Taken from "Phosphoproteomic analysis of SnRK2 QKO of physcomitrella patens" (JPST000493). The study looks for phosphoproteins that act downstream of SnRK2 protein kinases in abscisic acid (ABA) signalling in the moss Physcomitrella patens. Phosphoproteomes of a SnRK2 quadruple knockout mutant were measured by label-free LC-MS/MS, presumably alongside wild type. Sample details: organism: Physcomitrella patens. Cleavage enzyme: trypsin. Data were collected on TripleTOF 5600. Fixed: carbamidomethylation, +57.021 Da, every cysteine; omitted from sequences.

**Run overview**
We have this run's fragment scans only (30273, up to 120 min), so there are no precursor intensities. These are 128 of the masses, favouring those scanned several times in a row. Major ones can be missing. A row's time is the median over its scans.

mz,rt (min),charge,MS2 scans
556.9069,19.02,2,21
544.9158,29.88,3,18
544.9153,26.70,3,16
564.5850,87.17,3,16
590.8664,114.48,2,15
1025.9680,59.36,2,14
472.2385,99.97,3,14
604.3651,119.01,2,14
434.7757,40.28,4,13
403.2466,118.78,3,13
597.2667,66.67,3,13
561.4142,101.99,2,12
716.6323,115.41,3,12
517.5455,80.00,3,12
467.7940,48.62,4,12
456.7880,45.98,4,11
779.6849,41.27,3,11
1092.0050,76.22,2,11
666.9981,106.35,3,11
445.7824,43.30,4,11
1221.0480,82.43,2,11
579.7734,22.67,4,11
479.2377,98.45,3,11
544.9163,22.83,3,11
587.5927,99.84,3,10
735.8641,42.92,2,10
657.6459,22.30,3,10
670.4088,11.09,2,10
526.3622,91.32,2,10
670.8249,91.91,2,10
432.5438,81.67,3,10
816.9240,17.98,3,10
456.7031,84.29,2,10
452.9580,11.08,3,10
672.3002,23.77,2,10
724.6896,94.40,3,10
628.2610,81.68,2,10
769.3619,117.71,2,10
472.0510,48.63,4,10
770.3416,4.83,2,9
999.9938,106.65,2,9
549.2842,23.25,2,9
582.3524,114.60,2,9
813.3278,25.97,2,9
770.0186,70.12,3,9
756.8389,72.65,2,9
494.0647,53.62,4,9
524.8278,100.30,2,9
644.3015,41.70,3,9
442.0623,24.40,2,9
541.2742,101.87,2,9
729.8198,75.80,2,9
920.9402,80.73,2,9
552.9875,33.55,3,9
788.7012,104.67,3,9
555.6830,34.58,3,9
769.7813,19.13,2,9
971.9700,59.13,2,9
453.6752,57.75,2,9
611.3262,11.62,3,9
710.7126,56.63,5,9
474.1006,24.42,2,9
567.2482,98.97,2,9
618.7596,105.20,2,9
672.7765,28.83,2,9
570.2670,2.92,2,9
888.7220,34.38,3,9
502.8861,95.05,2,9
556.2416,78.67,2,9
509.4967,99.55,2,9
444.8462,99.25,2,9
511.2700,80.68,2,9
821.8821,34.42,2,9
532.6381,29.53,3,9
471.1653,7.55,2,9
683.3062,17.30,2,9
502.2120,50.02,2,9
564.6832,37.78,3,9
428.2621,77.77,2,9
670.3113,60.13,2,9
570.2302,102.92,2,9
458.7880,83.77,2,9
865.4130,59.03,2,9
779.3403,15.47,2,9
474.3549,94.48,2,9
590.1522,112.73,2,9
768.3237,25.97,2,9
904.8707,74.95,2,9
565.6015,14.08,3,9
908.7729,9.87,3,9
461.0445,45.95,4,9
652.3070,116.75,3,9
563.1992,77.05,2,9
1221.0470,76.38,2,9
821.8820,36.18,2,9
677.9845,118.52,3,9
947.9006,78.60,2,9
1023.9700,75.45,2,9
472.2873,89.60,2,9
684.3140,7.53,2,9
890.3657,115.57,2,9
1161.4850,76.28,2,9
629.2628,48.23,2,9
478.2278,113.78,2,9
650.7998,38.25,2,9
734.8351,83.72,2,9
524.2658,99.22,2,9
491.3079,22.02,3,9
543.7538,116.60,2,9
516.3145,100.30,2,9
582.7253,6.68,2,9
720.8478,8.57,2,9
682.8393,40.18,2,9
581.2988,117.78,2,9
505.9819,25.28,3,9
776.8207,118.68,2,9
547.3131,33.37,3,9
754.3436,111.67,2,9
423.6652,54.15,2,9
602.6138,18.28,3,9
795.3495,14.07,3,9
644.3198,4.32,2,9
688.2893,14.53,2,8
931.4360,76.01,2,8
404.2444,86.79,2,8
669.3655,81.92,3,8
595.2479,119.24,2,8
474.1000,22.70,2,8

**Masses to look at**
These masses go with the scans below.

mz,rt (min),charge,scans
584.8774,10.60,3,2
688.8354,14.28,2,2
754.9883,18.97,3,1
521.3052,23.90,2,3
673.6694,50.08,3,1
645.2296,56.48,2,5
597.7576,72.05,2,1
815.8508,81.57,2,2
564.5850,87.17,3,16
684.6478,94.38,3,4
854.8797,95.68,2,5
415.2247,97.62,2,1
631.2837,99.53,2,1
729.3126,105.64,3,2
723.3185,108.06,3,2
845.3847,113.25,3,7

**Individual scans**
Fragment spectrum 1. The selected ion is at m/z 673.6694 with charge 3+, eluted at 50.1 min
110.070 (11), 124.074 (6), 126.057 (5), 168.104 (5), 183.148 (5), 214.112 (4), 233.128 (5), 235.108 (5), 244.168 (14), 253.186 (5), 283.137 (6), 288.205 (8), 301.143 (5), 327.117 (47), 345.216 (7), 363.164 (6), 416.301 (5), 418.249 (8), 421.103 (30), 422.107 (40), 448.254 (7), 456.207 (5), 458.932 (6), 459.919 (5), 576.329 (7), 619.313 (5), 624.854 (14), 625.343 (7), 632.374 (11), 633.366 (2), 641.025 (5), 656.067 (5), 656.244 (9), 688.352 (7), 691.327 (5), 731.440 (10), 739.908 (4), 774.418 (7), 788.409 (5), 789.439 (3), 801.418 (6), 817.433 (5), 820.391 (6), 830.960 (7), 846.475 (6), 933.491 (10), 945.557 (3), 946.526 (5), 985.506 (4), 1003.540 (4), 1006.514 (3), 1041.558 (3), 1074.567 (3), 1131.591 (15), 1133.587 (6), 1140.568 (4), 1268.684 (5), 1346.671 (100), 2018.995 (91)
Plausible peptides: {"YPLS(ph)PLHGEVDVSEIRK": "90%"}
Marked peaks:
110.070  imm. H
233.128  a2
416.301  y3
632.374  y5
731.440  y6
739.908  y13++
774.418  y14-H3PO4++
830.960  y15-H3PO4++
846.475  y7
1074.567  y9
1131.591  y10
1268.684  y11
2018.995  precursor

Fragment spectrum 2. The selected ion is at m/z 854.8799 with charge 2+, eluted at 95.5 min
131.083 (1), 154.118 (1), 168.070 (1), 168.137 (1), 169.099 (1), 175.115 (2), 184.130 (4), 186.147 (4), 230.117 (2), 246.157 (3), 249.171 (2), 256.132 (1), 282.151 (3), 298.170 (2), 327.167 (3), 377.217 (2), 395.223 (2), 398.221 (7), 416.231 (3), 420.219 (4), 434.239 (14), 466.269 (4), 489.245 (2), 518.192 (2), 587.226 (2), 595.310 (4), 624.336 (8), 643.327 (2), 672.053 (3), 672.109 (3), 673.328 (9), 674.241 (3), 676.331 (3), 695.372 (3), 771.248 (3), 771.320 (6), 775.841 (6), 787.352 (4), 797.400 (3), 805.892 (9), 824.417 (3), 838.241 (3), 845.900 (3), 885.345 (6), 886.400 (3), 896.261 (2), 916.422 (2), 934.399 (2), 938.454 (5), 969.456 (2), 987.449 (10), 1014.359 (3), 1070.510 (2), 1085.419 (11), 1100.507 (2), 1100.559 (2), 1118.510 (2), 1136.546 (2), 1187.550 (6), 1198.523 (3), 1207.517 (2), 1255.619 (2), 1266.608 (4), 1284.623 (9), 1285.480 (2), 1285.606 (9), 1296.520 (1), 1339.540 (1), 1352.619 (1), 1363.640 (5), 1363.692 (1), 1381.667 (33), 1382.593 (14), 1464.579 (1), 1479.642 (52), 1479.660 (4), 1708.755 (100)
Plausible peptides: {"SAAPPSIAENPSS(ph)SSAR": "75%", "SAAPPSIAENPS(ph)SSSAR": "15%", "SAAPPSIAENPSSSS(ph)AR": "5%"}
These differ only in where the modification sits.
Marked peaks for the first candidate:
131.083  a2
169.099  internal AP
230.117  b3
246.157  y2
327.167  b4
420.219  y4
466.269  internal PPSIA
489.245  y5-H3PO4
587.226  y5
595.310  internal PPSIAE
624.336  b7
673.328  y7-H3PO4
674.241  y6
695.372  b8
775.841  y15++
805.892  precursor-H3PO4++
824.417  b9
885.345  y8
916.422  y9-H3PO4
938.454  b10
987.449  y10-H3PO4
1085.419  y10
1187.550  y12-H3PO4
1198.523  y11
1284.623  y13-H3PO4
1381.667  y14-H3PO4
1382.593  y13
1479.642  y14
1708.755  precursor

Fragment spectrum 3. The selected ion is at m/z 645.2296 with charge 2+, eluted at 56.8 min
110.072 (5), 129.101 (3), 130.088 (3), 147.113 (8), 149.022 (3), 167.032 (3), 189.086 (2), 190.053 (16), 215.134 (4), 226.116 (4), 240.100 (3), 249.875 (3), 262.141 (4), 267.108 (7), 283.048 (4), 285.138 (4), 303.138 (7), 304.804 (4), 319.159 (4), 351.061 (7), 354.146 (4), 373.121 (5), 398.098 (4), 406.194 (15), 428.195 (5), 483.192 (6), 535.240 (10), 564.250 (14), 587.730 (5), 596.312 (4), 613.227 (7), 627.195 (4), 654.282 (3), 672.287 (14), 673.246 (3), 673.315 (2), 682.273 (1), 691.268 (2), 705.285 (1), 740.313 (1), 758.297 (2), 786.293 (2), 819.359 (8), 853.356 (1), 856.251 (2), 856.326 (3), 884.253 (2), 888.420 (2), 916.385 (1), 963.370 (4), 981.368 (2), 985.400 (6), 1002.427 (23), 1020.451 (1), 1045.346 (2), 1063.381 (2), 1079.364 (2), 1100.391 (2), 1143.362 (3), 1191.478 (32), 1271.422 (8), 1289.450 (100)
Plausible peptides: {"(ac)-M(ox)NS(ph)FHESGDK": "99%"}
Marked peaks:
110.072  imm. H
129.101  y1-H2O
130.088  y1-NH3
147.113  y1
190.053  b1
240.100  b2-CH4SO
262.141  y2
319.159  y3
373.121  b3-H3PO4
406.194  y4
535.240  y5
613.227  precursor-CH4SO++
654.282  y6-H2O
672.287  y6
786.293  b6-H3PO4
819.359  y7
884.253  b6
1002.427  y9-H3PO4
1100.391  y9
1143.362  b9
1289.450  precursor

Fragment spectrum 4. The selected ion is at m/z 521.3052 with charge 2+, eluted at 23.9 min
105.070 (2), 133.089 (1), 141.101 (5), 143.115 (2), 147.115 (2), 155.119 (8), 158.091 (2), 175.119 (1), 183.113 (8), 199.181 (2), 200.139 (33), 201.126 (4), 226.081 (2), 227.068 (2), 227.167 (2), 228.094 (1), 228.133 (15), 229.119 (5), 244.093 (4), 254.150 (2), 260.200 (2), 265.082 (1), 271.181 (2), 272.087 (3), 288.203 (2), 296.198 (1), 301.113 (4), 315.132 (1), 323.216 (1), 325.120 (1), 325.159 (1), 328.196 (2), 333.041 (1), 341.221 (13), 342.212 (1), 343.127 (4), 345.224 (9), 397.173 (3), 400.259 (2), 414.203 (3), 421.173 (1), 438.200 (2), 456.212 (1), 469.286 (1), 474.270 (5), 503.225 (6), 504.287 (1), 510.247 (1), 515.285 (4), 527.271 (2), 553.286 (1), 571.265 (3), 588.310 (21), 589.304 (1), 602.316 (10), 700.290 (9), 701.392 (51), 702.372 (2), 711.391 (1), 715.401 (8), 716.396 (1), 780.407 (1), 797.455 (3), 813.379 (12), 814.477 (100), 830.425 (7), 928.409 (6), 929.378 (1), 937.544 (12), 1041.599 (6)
Plausible peptides: {"NILLNEGIR": "99%"}
Marked peaks:
158.091  y1-NH3
175.119  y1
200.139  a2
226.081  internal NE-H2O
228.133  b2
244.093  internal NE
288.203  y2
301.113  internal NEG
328.196  y3-NH3
341.221  b3
345.224  y3
474.270  y4
588.310  y5
701.392  y6
797.455  y7-NH3
814.477  y7
1041.599  precursor

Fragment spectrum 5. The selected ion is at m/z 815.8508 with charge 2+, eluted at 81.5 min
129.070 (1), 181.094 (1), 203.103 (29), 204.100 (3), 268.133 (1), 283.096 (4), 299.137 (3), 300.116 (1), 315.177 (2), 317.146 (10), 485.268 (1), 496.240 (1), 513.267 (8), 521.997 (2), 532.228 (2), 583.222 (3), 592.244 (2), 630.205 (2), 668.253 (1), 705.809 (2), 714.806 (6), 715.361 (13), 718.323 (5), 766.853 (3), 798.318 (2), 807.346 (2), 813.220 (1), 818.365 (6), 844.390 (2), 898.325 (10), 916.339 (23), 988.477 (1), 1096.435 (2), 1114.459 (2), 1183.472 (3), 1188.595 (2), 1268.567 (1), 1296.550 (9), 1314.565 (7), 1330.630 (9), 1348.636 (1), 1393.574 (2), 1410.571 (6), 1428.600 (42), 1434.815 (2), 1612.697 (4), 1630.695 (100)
Plausible peptides: {"TRSSSS(ph)TEPTSLNPS": "40%", "TRSS(ph)SSTEPTSLNPS": "15%", "TRS(ph)SSSTEPTSLNPS": "15%", "TRSSS(ph)STEPTSLNPS": "10%"}
These differ only in where the modification sits.
Marked peaks for the first candidate:
203.103  y2
299.137  y3-H2O
300.116  y3-NH3
317.146  y3
513.267  internal PTSLN
592.244  b11-H2O++
668.253  b6-H2O
705.809  b13-H2O++
714.806  b13++
715.361  y7
766.853  precursor-H3PO4++
807.346  precursor-NH3++
818.365  b8-H3PO4
898.325  b8-H2O
916.339  b8
1096.435  b10-H2O
1114.459  b10
1183.472  b11-H2O
1296.550  b12-H2O
1314.565  b12
1330.630  b13-H3PO4
1410.571  b13-H2O
1428.600  b13
1630.695  precursor

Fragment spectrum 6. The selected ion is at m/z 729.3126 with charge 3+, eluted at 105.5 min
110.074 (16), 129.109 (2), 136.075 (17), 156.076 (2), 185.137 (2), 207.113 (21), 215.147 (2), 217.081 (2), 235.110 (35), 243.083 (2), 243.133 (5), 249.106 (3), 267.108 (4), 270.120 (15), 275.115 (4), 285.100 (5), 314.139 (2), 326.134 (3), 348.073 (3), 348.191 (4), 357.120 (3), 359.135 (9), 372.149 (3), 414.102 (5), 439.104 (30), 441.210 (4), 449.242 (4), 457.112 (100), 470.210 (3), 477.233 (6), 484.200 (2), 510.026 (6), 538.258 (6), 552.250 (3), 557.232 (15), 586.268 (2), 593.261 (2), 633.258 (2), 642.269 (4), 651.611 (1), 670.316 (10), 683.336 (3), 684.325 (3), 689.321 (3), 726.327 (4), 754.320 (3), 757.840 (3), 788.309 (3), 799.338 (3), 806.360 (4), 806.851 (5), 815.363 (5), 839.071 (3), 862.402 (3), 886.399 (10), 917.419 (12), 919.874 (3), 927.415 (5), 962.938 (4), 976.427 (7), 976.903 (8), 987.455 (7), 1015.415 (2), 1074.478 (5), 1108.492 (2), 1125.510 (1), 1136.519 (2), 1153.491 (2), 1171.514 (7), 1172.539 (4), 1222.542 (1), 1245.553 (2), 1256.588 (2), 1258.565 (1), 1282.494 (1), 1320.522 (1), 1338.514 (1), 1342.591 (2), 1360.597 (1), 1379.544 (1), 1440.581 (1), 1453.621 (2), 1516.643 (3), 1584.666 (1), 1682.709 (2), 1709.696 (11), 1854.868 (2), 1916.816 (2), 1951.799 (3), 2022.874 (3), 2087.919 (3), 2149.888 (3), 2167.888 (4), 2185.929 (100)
Plausible peptides: {"YALEPHHS(ph)PSTSELSAEHN": "99%"}
Marked peaks:
110.074  imm. H
136.075  imm. Y
207.113  a2
235.110  b2
270.120  y2
348.191  b3
449.242  a4
477.233  b4
557.232  y5
586.268  y11++
670.316  y6
757.840  y14-H3PO4++
806.360  b14-H2O++
815.363  b14++
886.399  y8
917.419  b8-H3PO4
919.874  y16++
927.415  y17-H3PO4++
962.938  y18-H3PO4++
976.427  y17++
987.455  y9
1015.415  b8
1074.478  y10
1153.491  y11-H2O
1171.514  y11
1320.522  y12-H2O
1338.514  y12
1709.696  y15
1916.816  b17
1951.799  y17
2022.874  y18
2185.929  precursor

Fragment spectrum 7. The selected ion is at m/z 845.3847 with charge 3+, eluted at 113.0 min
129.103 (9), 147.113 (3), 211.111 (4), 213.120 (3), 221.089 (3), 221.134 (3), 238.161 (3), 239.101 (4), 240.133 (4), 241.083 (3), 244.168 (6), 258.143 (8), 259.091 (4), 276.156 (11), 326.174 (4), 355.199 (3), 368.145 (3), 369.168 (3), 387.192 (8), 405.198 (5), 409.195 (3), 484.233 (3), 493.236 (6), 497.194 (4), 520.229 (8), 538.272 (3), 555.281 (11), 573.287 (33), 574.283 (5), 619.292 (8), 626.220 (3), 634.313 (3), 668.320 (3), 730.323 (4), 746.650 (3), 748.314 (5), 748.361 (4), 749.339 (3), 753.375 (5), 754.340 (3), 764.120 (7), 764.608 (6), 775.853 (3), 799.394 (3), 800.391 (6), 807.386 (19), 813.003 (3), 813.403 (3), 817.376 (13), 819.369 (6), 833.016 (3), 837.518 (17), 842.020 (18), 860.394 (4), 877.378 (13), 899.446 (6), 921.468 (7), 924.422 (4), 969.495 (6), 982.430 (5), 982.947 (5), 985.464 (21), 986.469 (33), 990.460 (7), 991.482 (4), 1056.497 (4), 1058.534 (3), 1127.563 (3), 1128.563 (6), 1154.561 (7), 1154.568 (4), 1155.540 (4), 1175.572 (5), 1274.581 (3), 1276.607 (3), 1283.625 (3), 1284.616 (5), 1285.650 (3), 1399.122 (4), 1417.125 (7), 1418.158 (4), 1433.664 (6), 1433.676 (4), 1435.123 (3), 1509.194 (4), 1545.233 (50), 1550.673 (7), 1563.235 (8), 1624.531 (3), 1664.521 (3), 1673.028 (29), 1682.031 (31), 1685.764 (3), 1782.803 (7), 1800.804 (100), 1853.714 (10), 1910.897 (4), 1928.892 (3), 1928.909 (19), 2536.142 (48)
Plausible peptides: {"KEESVPEVASASS(ph)PAPAPM(ox)AEEPK": "70%", "KEESVPEVASAS(ph)SPAPAPM(ox)AEEPK": "25%"}
These differ only in where the modification sits.
Marked peaks for the first candidate:
129.103  y1-H2O
147.113  y1
240.133  b2-H2O
244.168  y2
258.143  b2
355.199  y3-H2O
387.192  b3
409.195  y7++
484.233  y4-H2O
493.236  y9++
555.281  b5-H2O
573.287  b5
753.375  y7-CH4SO
799.394  b7
817.376  y7
921.468  y9-CH4SO
969.495  b9
985.464  y9
1056.497  y10
1127.563  b11
1283.625  b13-H3PO4
1800.804  y18-CH4SO

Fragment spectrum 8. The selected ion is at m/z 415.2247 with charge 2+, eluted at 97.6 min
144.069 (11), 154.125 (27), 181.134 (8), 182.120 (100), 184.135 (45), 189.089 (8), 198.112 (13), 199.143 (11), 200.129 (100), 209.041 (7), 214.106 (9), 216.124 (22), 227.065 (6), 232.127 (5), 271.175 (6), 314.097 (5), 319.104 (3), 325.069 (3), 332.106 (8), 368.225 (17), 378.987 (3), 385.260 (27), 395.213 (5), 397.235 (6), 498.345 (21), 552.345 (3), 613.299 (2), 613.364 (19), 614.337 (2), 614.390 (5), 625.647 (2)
Plausible peptides: {"DTDLPLR": "95%"}
Marked peaks:
189.089  a2
271.175  y2-NH3
314.097  b3-H2O
332.106  b3
368.225  y3-NH3
385.260  y3
498.345  y4
613.364  y5

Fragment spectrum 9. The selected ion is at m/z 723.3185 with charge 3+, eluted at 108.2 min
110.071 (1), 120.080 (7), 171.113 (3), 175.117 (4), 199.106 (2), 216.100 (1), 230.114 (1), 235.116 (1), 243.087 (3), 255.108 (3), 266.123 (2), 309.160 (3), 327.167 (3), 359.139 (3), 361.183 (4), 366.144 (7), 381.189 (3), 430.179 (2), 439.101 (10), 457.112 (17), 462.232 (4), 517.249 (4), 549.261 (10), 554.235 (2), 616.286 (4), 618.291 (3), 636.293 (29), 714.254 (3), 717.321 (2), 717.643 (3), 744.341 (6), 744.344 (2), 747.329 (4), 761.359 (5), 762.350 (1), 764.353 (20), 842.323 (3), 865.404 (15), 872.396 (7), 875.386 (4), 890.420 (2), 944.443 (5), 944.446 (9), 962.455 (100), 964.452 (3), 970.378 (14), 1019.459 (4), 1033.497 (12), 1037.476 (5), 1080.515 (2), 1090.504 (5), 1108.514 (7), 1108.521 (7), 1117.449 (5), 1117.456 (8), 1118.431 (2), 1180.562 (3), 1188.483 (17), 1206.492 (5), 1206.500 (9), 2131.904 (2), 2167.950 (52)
Plausible peptides: {"EGS(ph)QLHQQFAPTQSSTADR": "99%"}
Marked peaks:
110.071  imm. H
120.080  imm. F
171.113  internal PT-CO
175.117  y1
199.106  internal PT
216.100  internal QS
230.114  internal TQ
266.123  internal HQ
327.167  internal PTQ
361.183  y3
462.232  y4
517.249  y10++
549.261  y5
618.291  y6-H2O
636.293  y6
714.254  b6-H2O
717.321  precursor-H2O+++
717.643  precursor-NH3+++
747.329  y7-NH3
761.359  b14-H3PO4++
762.350  b7-H3PO4
764.353  y7
842.323  b7-H2O
865.404  y8
890.420  b8-H3PO4
944.443  y9-H2O
962.455  y9
970.378  b8-H2O
1033.497  y10
1037.476  b9-H3PO4
1108.514  b10-H3PO4
1117.449  b9-H2O
1118.431  b9-NH3
1180.562  y11
1188.483  b10-H2O
1206.492  b10
2167.950  precursor

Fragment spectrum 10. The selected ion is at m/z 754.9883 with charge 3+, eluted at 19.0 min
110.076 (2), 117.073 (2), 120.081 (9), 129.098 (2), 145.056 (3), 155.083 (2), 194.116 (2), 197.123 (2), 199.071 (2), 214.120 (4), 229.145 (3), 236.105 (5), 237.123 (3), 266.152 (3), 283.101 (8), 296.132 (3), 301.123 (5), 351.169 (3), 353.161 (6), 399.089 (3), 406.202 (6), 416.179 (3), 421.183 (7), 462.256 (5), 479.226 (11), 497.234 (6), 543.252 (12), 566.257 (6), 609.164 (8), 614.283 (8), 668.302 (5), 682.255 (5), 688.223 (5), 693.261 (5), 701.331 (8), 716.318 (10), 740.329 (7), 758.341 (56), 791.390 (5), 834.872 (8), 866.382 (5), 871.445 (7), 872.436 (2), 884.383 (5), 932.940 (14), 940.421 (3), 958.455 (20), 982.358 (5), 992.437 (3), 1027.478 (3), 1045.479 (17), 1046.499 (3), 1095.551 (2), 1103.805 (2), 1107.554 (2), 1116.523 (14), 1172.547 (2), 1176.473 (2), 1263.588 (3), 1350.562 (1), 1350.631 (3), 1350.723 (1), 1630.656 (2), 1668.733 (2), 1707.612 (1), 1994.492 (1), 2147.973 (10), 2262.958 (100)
Plausible peptides: {"SGSS(ph)PVSSGSSFASSLGSAHGSDK": "75%", "SGS(ph)SPVSSGSSFASSLGSAHGSDK": "15%", "S(ph)GSSPVSSGSSFASSLGSAHGSDK": "5%"}
These differ only in where the modification sits.
Marked peaks for the first candidate:
120.081  imm. F
296.132  internal SAH
351.169  y7++
399.089  b4
497.234  b6-H3PO4
543.252  y5
614.283  y6
682.255  b7
701.331  y7
740.329  y8-H2O
758.341  y8
834.872  y18++
932.940  y20++
958.455  y10
982.358  b11-H2O
1027.478  y11-H2O
1045.479  y11
1116.523  y12
1263.588  y13
1350.631  y14
1668.733  y18

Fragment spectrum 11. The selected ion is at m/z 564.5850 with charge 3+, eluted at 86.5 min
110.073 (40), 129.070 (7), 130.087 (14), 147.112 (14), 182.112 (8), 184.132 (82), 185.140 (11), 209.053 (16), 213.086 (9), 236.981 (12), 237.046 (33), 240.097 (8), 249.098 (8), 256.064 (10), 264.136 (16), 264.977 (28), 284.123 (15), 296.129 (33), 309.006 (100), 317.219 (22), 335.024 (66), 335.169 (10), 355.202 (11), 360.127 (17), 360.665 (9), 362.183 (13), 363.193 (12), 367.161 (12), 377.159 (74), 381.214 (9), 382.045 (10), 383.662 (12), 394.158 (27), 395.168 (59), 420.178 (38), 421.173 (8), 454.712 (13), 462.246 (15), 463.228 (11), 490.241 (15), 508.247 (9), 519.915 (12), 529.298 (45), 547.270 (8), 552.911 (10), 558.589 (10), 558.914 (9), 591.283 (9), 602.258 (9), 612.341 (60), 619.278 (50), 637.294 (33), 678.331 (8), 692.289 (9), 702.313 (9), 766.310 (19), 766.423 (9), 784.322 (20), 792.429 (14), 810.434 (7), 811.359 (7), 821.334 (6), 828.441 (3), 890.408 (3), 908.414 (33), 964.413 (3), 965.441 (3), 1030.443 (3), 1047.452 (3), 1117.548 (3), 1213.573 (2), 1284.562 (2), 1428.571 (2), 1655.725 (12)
Plausible peptides: {"EQHLEM(ox)PTT(ph)PDAVK": "98%"}
Marked peaks:
110.073  imm. H
130.087  y1-NH3
147.112  y1
213.086  internal PD
240.097  b2-H2O
284.123  internal PDA
317.219  y3
377.159  b3-H2O
383.662  b6-H2O++
395.168  b3
454.712  y8++
490.241  b4-H2O
508.247  b4
529.298  y5
558.914  precursor-NH3+++
612.341  y6-H3PO4
619.278  b5-H2O
637.294  b5
784.322  b6
810.434  y8-H3PO4
811.359  y7
890.408  y8-H2O
908.414  y8
964.413  b8-H2O

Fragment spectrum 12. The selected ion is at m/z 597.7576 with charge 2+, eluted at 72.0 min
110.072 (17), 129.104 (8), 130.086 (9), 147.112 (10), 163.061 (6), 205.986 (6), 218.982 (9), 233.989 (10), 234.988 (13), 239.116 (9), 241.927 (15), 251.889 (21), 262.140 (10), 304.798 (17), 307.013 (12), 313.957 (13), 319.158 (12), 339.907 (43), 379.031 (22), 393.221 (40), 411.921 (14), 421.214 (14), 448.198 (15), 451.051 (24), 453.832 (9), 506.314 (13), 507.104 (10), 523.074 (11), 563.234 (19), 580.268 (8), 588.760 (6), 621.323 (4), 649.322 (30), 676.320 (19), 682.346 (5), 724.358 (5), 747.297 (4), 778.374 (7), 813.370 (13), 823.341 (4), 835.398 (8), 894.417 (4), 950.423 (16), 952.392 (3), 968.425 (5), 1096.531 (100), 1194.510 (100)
Plausible peptides: {"S(ph)LTHIDEGDK": "80%", "SLT(ph)HIDEGDK": "20%"}
These differ only in where the modification sits.
Marked peaks for the first candidate:
110.072  imm. H
130.086  y1-NH3
147.112  y1
262.140  y2
319.158  y3
421.214  b4-H3PO4
448.198  y4
563.234  y5
588.760  precursor-H2O++
649.322  b6-H3PO4
676.320  y6
747.297  b6
778.374  b7-H3PO4
813.370  y7
835.398  b8-H3PO4
950.423  b9-H3PO4

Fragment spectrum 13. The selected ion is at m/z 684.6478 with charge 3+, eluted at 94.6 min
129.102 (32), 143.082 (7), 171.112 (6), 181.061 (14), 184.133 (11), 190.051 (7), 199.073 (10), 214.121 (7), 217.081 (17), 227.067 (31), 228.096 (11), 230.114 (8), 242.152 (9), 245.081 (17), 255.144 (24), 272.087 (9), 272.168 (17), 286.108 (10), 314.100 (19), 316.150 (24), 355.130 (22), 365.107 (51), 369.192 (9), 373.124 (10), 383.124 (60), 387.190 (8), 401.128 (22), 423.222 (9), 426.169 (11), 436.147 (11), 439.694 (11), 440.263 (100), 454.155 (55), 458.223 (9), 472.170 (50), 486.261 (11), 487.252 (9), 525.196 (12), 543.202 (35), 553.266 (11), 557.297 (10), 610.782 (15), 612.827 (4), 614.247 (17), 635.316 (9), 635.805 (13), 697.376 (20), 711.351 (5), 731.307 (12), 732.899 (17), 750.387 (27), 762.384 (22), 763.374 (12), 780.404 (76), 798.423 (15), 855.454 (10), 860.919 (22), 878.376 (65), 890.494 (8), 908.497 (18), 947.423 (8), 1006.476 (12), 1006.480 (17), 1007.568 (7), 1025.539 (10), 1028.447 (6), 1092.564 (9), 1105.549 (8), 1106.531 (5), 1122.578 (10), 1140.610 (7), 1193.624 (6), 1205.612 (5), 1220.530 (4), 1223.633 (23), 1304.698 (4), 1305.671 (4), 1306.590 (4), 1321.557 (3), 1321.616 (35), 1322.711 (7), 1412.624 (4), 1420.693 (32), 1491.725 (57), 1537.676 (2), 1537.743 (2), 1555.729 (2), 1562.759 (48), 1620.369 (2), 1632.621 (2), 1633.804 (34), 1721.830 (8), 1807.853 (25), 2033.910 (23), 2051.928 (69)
Plausible peptides: {"EDSSAAAVTDVKPSSS(ph)PAPR": "45%", "EDSSAAAVTDVKPSS(ph)SPAPR": "35%", "EDSSAAAVTDVKPS(ph)SSPAPR": "20%"}
These differ only in where the modification sits.
Marked peaks for the first candidate:
143.082  internal AA
171.112  internal AV
214.121  internal AAA
217.081  a2
227.067  b2-H2O
230.114  internal SAA
242.152  internal AAV
245.081  b2
255.144  y2-NH3
272.168  y2
314.100  b3-H2O
316.150  internal VTD
387.190  internal AVTD
401.128  b4-H2O
439.694  y8++
440.263  y4
472.170  b5-H2O
543.202  b6-H2O
553.266  y10++
610.782  y11++
614.247  b7-H2O
697.376  y14-H3PO4++
731.307  b8
732.899  y15-H3PO4++
780.404  y8-H3PO4
855.454  y18-H3PO4++
860.919  y17++
878.376  y8
908.497  y9-H3PO4
1006.476  y9
1007.568  y10-H3PO4
1028.447  b11-H2O
1105.549  y10
1122.578  y11-H3PO4
1223.633  y12-H3PO4
1321.616  y12
1322.711  y13-H3PO4
1420.693  y13
1491.725  y14
1562.759  y15
1633.804  y16
1807.853  y18
2051.928  precursor

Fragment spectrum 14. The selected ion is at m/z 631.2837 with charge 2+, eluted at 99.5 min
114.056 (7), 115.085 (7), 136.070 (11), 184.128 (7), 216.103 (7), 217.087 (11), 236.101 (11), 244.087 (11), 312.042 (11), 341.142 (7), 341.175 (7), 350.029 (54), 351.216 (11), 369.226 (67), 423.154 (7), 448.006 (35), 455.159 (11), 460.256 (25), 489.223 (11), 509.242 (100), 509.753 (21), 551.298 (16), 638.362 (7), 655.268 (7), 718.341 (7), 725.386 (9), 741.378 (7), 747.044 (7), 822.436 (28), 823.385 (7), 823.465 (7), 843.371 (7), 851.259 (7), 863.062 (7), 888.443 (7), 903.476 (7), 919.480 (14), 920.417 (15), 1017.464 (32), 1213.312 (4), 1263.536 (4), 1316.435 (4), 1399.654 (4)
Plausible peptides: {"NEPPSSLS(ph)PPR at M+1": "40%", "NEPPSS(ph)LSPPR at M+1": "15%"}
These differ only in where the modification sits.
Marked peaks for the first candidate:
341.142  b3
369.226  y3
460.256  y9-H3PO4++
509.242  y9++
638.362  y6-H3PO4
718.341  y6-H2O
725.386  y7-H3PO4
822.436  y8-H3PO4
823.385  y7
920.417  y8
1017.464  y9

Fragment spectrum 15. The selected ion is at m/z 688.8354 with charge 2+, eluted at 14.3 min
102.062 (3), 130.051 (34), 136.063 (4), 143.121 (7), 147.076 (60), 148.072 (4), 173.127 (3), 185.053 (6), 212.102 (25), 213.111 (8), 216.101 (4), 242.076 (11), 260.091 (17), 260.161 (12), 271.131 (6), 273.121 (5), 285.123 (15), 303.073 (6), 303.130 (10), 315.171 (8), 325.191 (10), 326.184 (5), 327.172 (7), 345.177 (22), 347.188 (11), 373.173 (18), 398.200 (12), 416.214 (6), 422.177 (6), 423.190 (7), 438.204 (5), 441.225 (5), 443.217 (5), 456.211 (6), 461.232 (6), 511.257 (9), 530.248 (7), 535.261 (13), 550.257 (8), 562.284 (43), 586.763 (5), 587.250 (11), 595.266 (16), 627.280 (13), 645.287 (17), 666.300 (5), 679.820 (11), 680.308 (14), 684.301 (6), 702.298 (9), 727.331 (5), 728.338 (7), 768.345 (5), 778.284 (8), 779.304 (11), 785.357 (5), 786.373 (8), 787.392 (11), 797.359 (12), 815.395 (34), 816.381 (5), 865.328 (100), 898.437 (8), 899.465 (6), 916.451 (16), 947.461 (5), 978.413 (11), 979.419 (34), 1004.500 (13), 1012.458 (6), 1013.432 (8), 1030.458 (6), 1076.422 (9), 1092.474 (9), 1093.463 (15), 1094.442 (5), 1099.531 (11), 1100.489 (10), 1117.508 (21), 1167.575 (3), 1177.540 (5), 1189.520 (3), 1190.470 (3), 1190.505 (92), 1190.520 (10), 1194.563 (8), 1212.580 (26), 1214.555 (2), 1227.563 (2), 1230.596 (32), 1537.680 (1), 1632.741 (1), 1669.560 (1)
Plausible peptides: {"DSGIGSQGITNSIQ": "99%"}
Marked peaks:
130.051  y1-NH3
147.076  y1
185.053  b2-H2O
242.076  b3-H2O
260.091  b3
260.161  y2
273.121  internal GSQ
303.130  internal TNS
345.177  a4
347.188  y3
373.173  b4
416.214  internal ITNS
443.217  y4-H2O
461.232  y4
562.284  y5
627.280  b7-H2O
645.287  b7
679.820  precursor-H2O++
684.301  b8-H2O
702.298  b8
787.392  a9
815.395  b9
898.437  b10-H2O
916.451  b10
947.461  y9
1004.500  y10
1012.458  b11-H2O
1100.489  b12-NH3
1117.508  b12
1212.580  b13-H2O
1230.596  b13

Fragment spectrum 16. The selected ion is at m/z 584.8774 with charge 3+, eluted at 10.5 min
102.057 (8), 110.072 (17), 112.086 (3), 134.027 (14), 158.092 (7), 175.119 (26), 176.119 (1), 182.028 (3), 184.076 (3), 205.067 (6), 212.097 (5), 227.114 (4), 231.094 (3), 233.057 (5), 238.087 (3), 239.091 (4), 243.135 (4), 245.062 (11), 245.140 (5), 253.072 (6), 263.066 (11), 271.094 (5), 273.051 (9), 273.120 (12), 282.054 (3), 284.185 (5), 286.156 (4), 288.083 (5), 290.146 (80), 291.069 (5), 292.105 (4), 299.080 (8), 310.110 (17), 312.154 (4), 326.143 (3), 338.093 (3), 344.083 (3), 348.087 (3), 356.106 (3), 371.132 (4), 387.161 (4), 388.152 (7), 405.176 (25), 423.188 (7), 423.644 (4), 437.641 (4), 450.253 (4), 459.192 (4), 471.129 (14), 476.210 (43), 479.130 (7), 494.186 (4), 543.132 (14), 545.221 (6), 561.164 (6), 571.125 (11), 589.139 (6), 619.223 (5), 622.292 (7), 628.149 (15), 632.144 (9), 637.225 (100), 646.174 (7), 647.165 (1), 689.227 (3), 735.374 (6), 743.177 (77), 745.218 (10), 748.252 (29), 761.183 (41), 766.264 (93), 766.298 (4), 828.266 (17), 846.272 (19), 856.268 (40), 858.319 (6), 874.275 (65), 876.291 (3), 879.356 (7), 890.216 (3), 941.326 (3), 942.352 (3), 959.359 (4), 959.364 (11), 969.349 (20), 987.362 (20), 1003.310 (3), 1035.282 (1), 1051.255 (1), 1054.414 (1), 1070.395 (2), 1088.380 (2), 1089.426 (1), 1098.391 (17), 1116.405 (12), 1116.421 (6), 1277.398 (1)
Plausible peptides: {"LDFY(ph)FQGT(ph)SEDDR": "40%", "LDFY(ph)FQGTS(ph)EDDR": "20%", "LDFYFQGT(ph)S(ph)EDDR": "10%"}
These differ only in where the modification sits.
Marked peaks for the first candidate:
102.057  imm. E
112.086  imm. R-NH3
158.092  y1-NH3
175.119  y1
273.120  y2-NH3
290.146  y2
387.161  y3-H2O
388.152  y3-NH3
405.176  y3
494.186  y8++
619.223  b4
689.227  y10++
766.298  b5
969.349  y8-H2O
987.362  y8
1116.405  y9-H2O

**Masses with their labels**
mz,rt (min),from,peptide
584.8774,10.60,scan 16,LDFY(ph)FQGT(ph)SEDDR (only a guess)
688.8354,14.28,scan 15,DSGIGSQGITNSIQ
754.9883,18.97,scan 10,SGSS(ph)PVSSGSSFASSLGSAHGSDK (site uncertain)
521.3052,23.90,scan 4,NILLNEGIR
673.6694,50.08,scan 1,YPLS(ph)PLHGEVDVSEIRK
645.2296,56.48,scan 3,(ac)-M(ox)NS(ph)FHESGDK
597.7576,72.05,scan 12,S(ph)LTHIDEGDK (site uncertain)
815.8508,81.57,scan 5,TRSSSS(ph)TEPTSLNPS (site uncertain)
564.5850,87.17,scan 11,EQHLEM(ox)PTT(ph)PDAVK
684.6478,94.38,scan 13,EDSSAAAVTDVKPSSS(ph)PAPR (site uncertain)
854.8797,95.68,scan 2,SAAPPSIAENPSS(ph)SSAR (site uncertain)
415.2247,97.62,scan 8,DTDLPLR
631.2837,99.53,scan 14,NEPPSSLS(ph)PPR at M+1 (only a guess)
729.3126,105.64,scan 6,YALEPHHS(ph)PSTSELSAEHN
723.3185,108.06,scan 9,EGS(ph)QLHQQFAPTQSSTADR
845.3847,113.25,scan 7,KEESVPEVASASS(ph)PAPAPM(ox)AEEPK (site uncertain)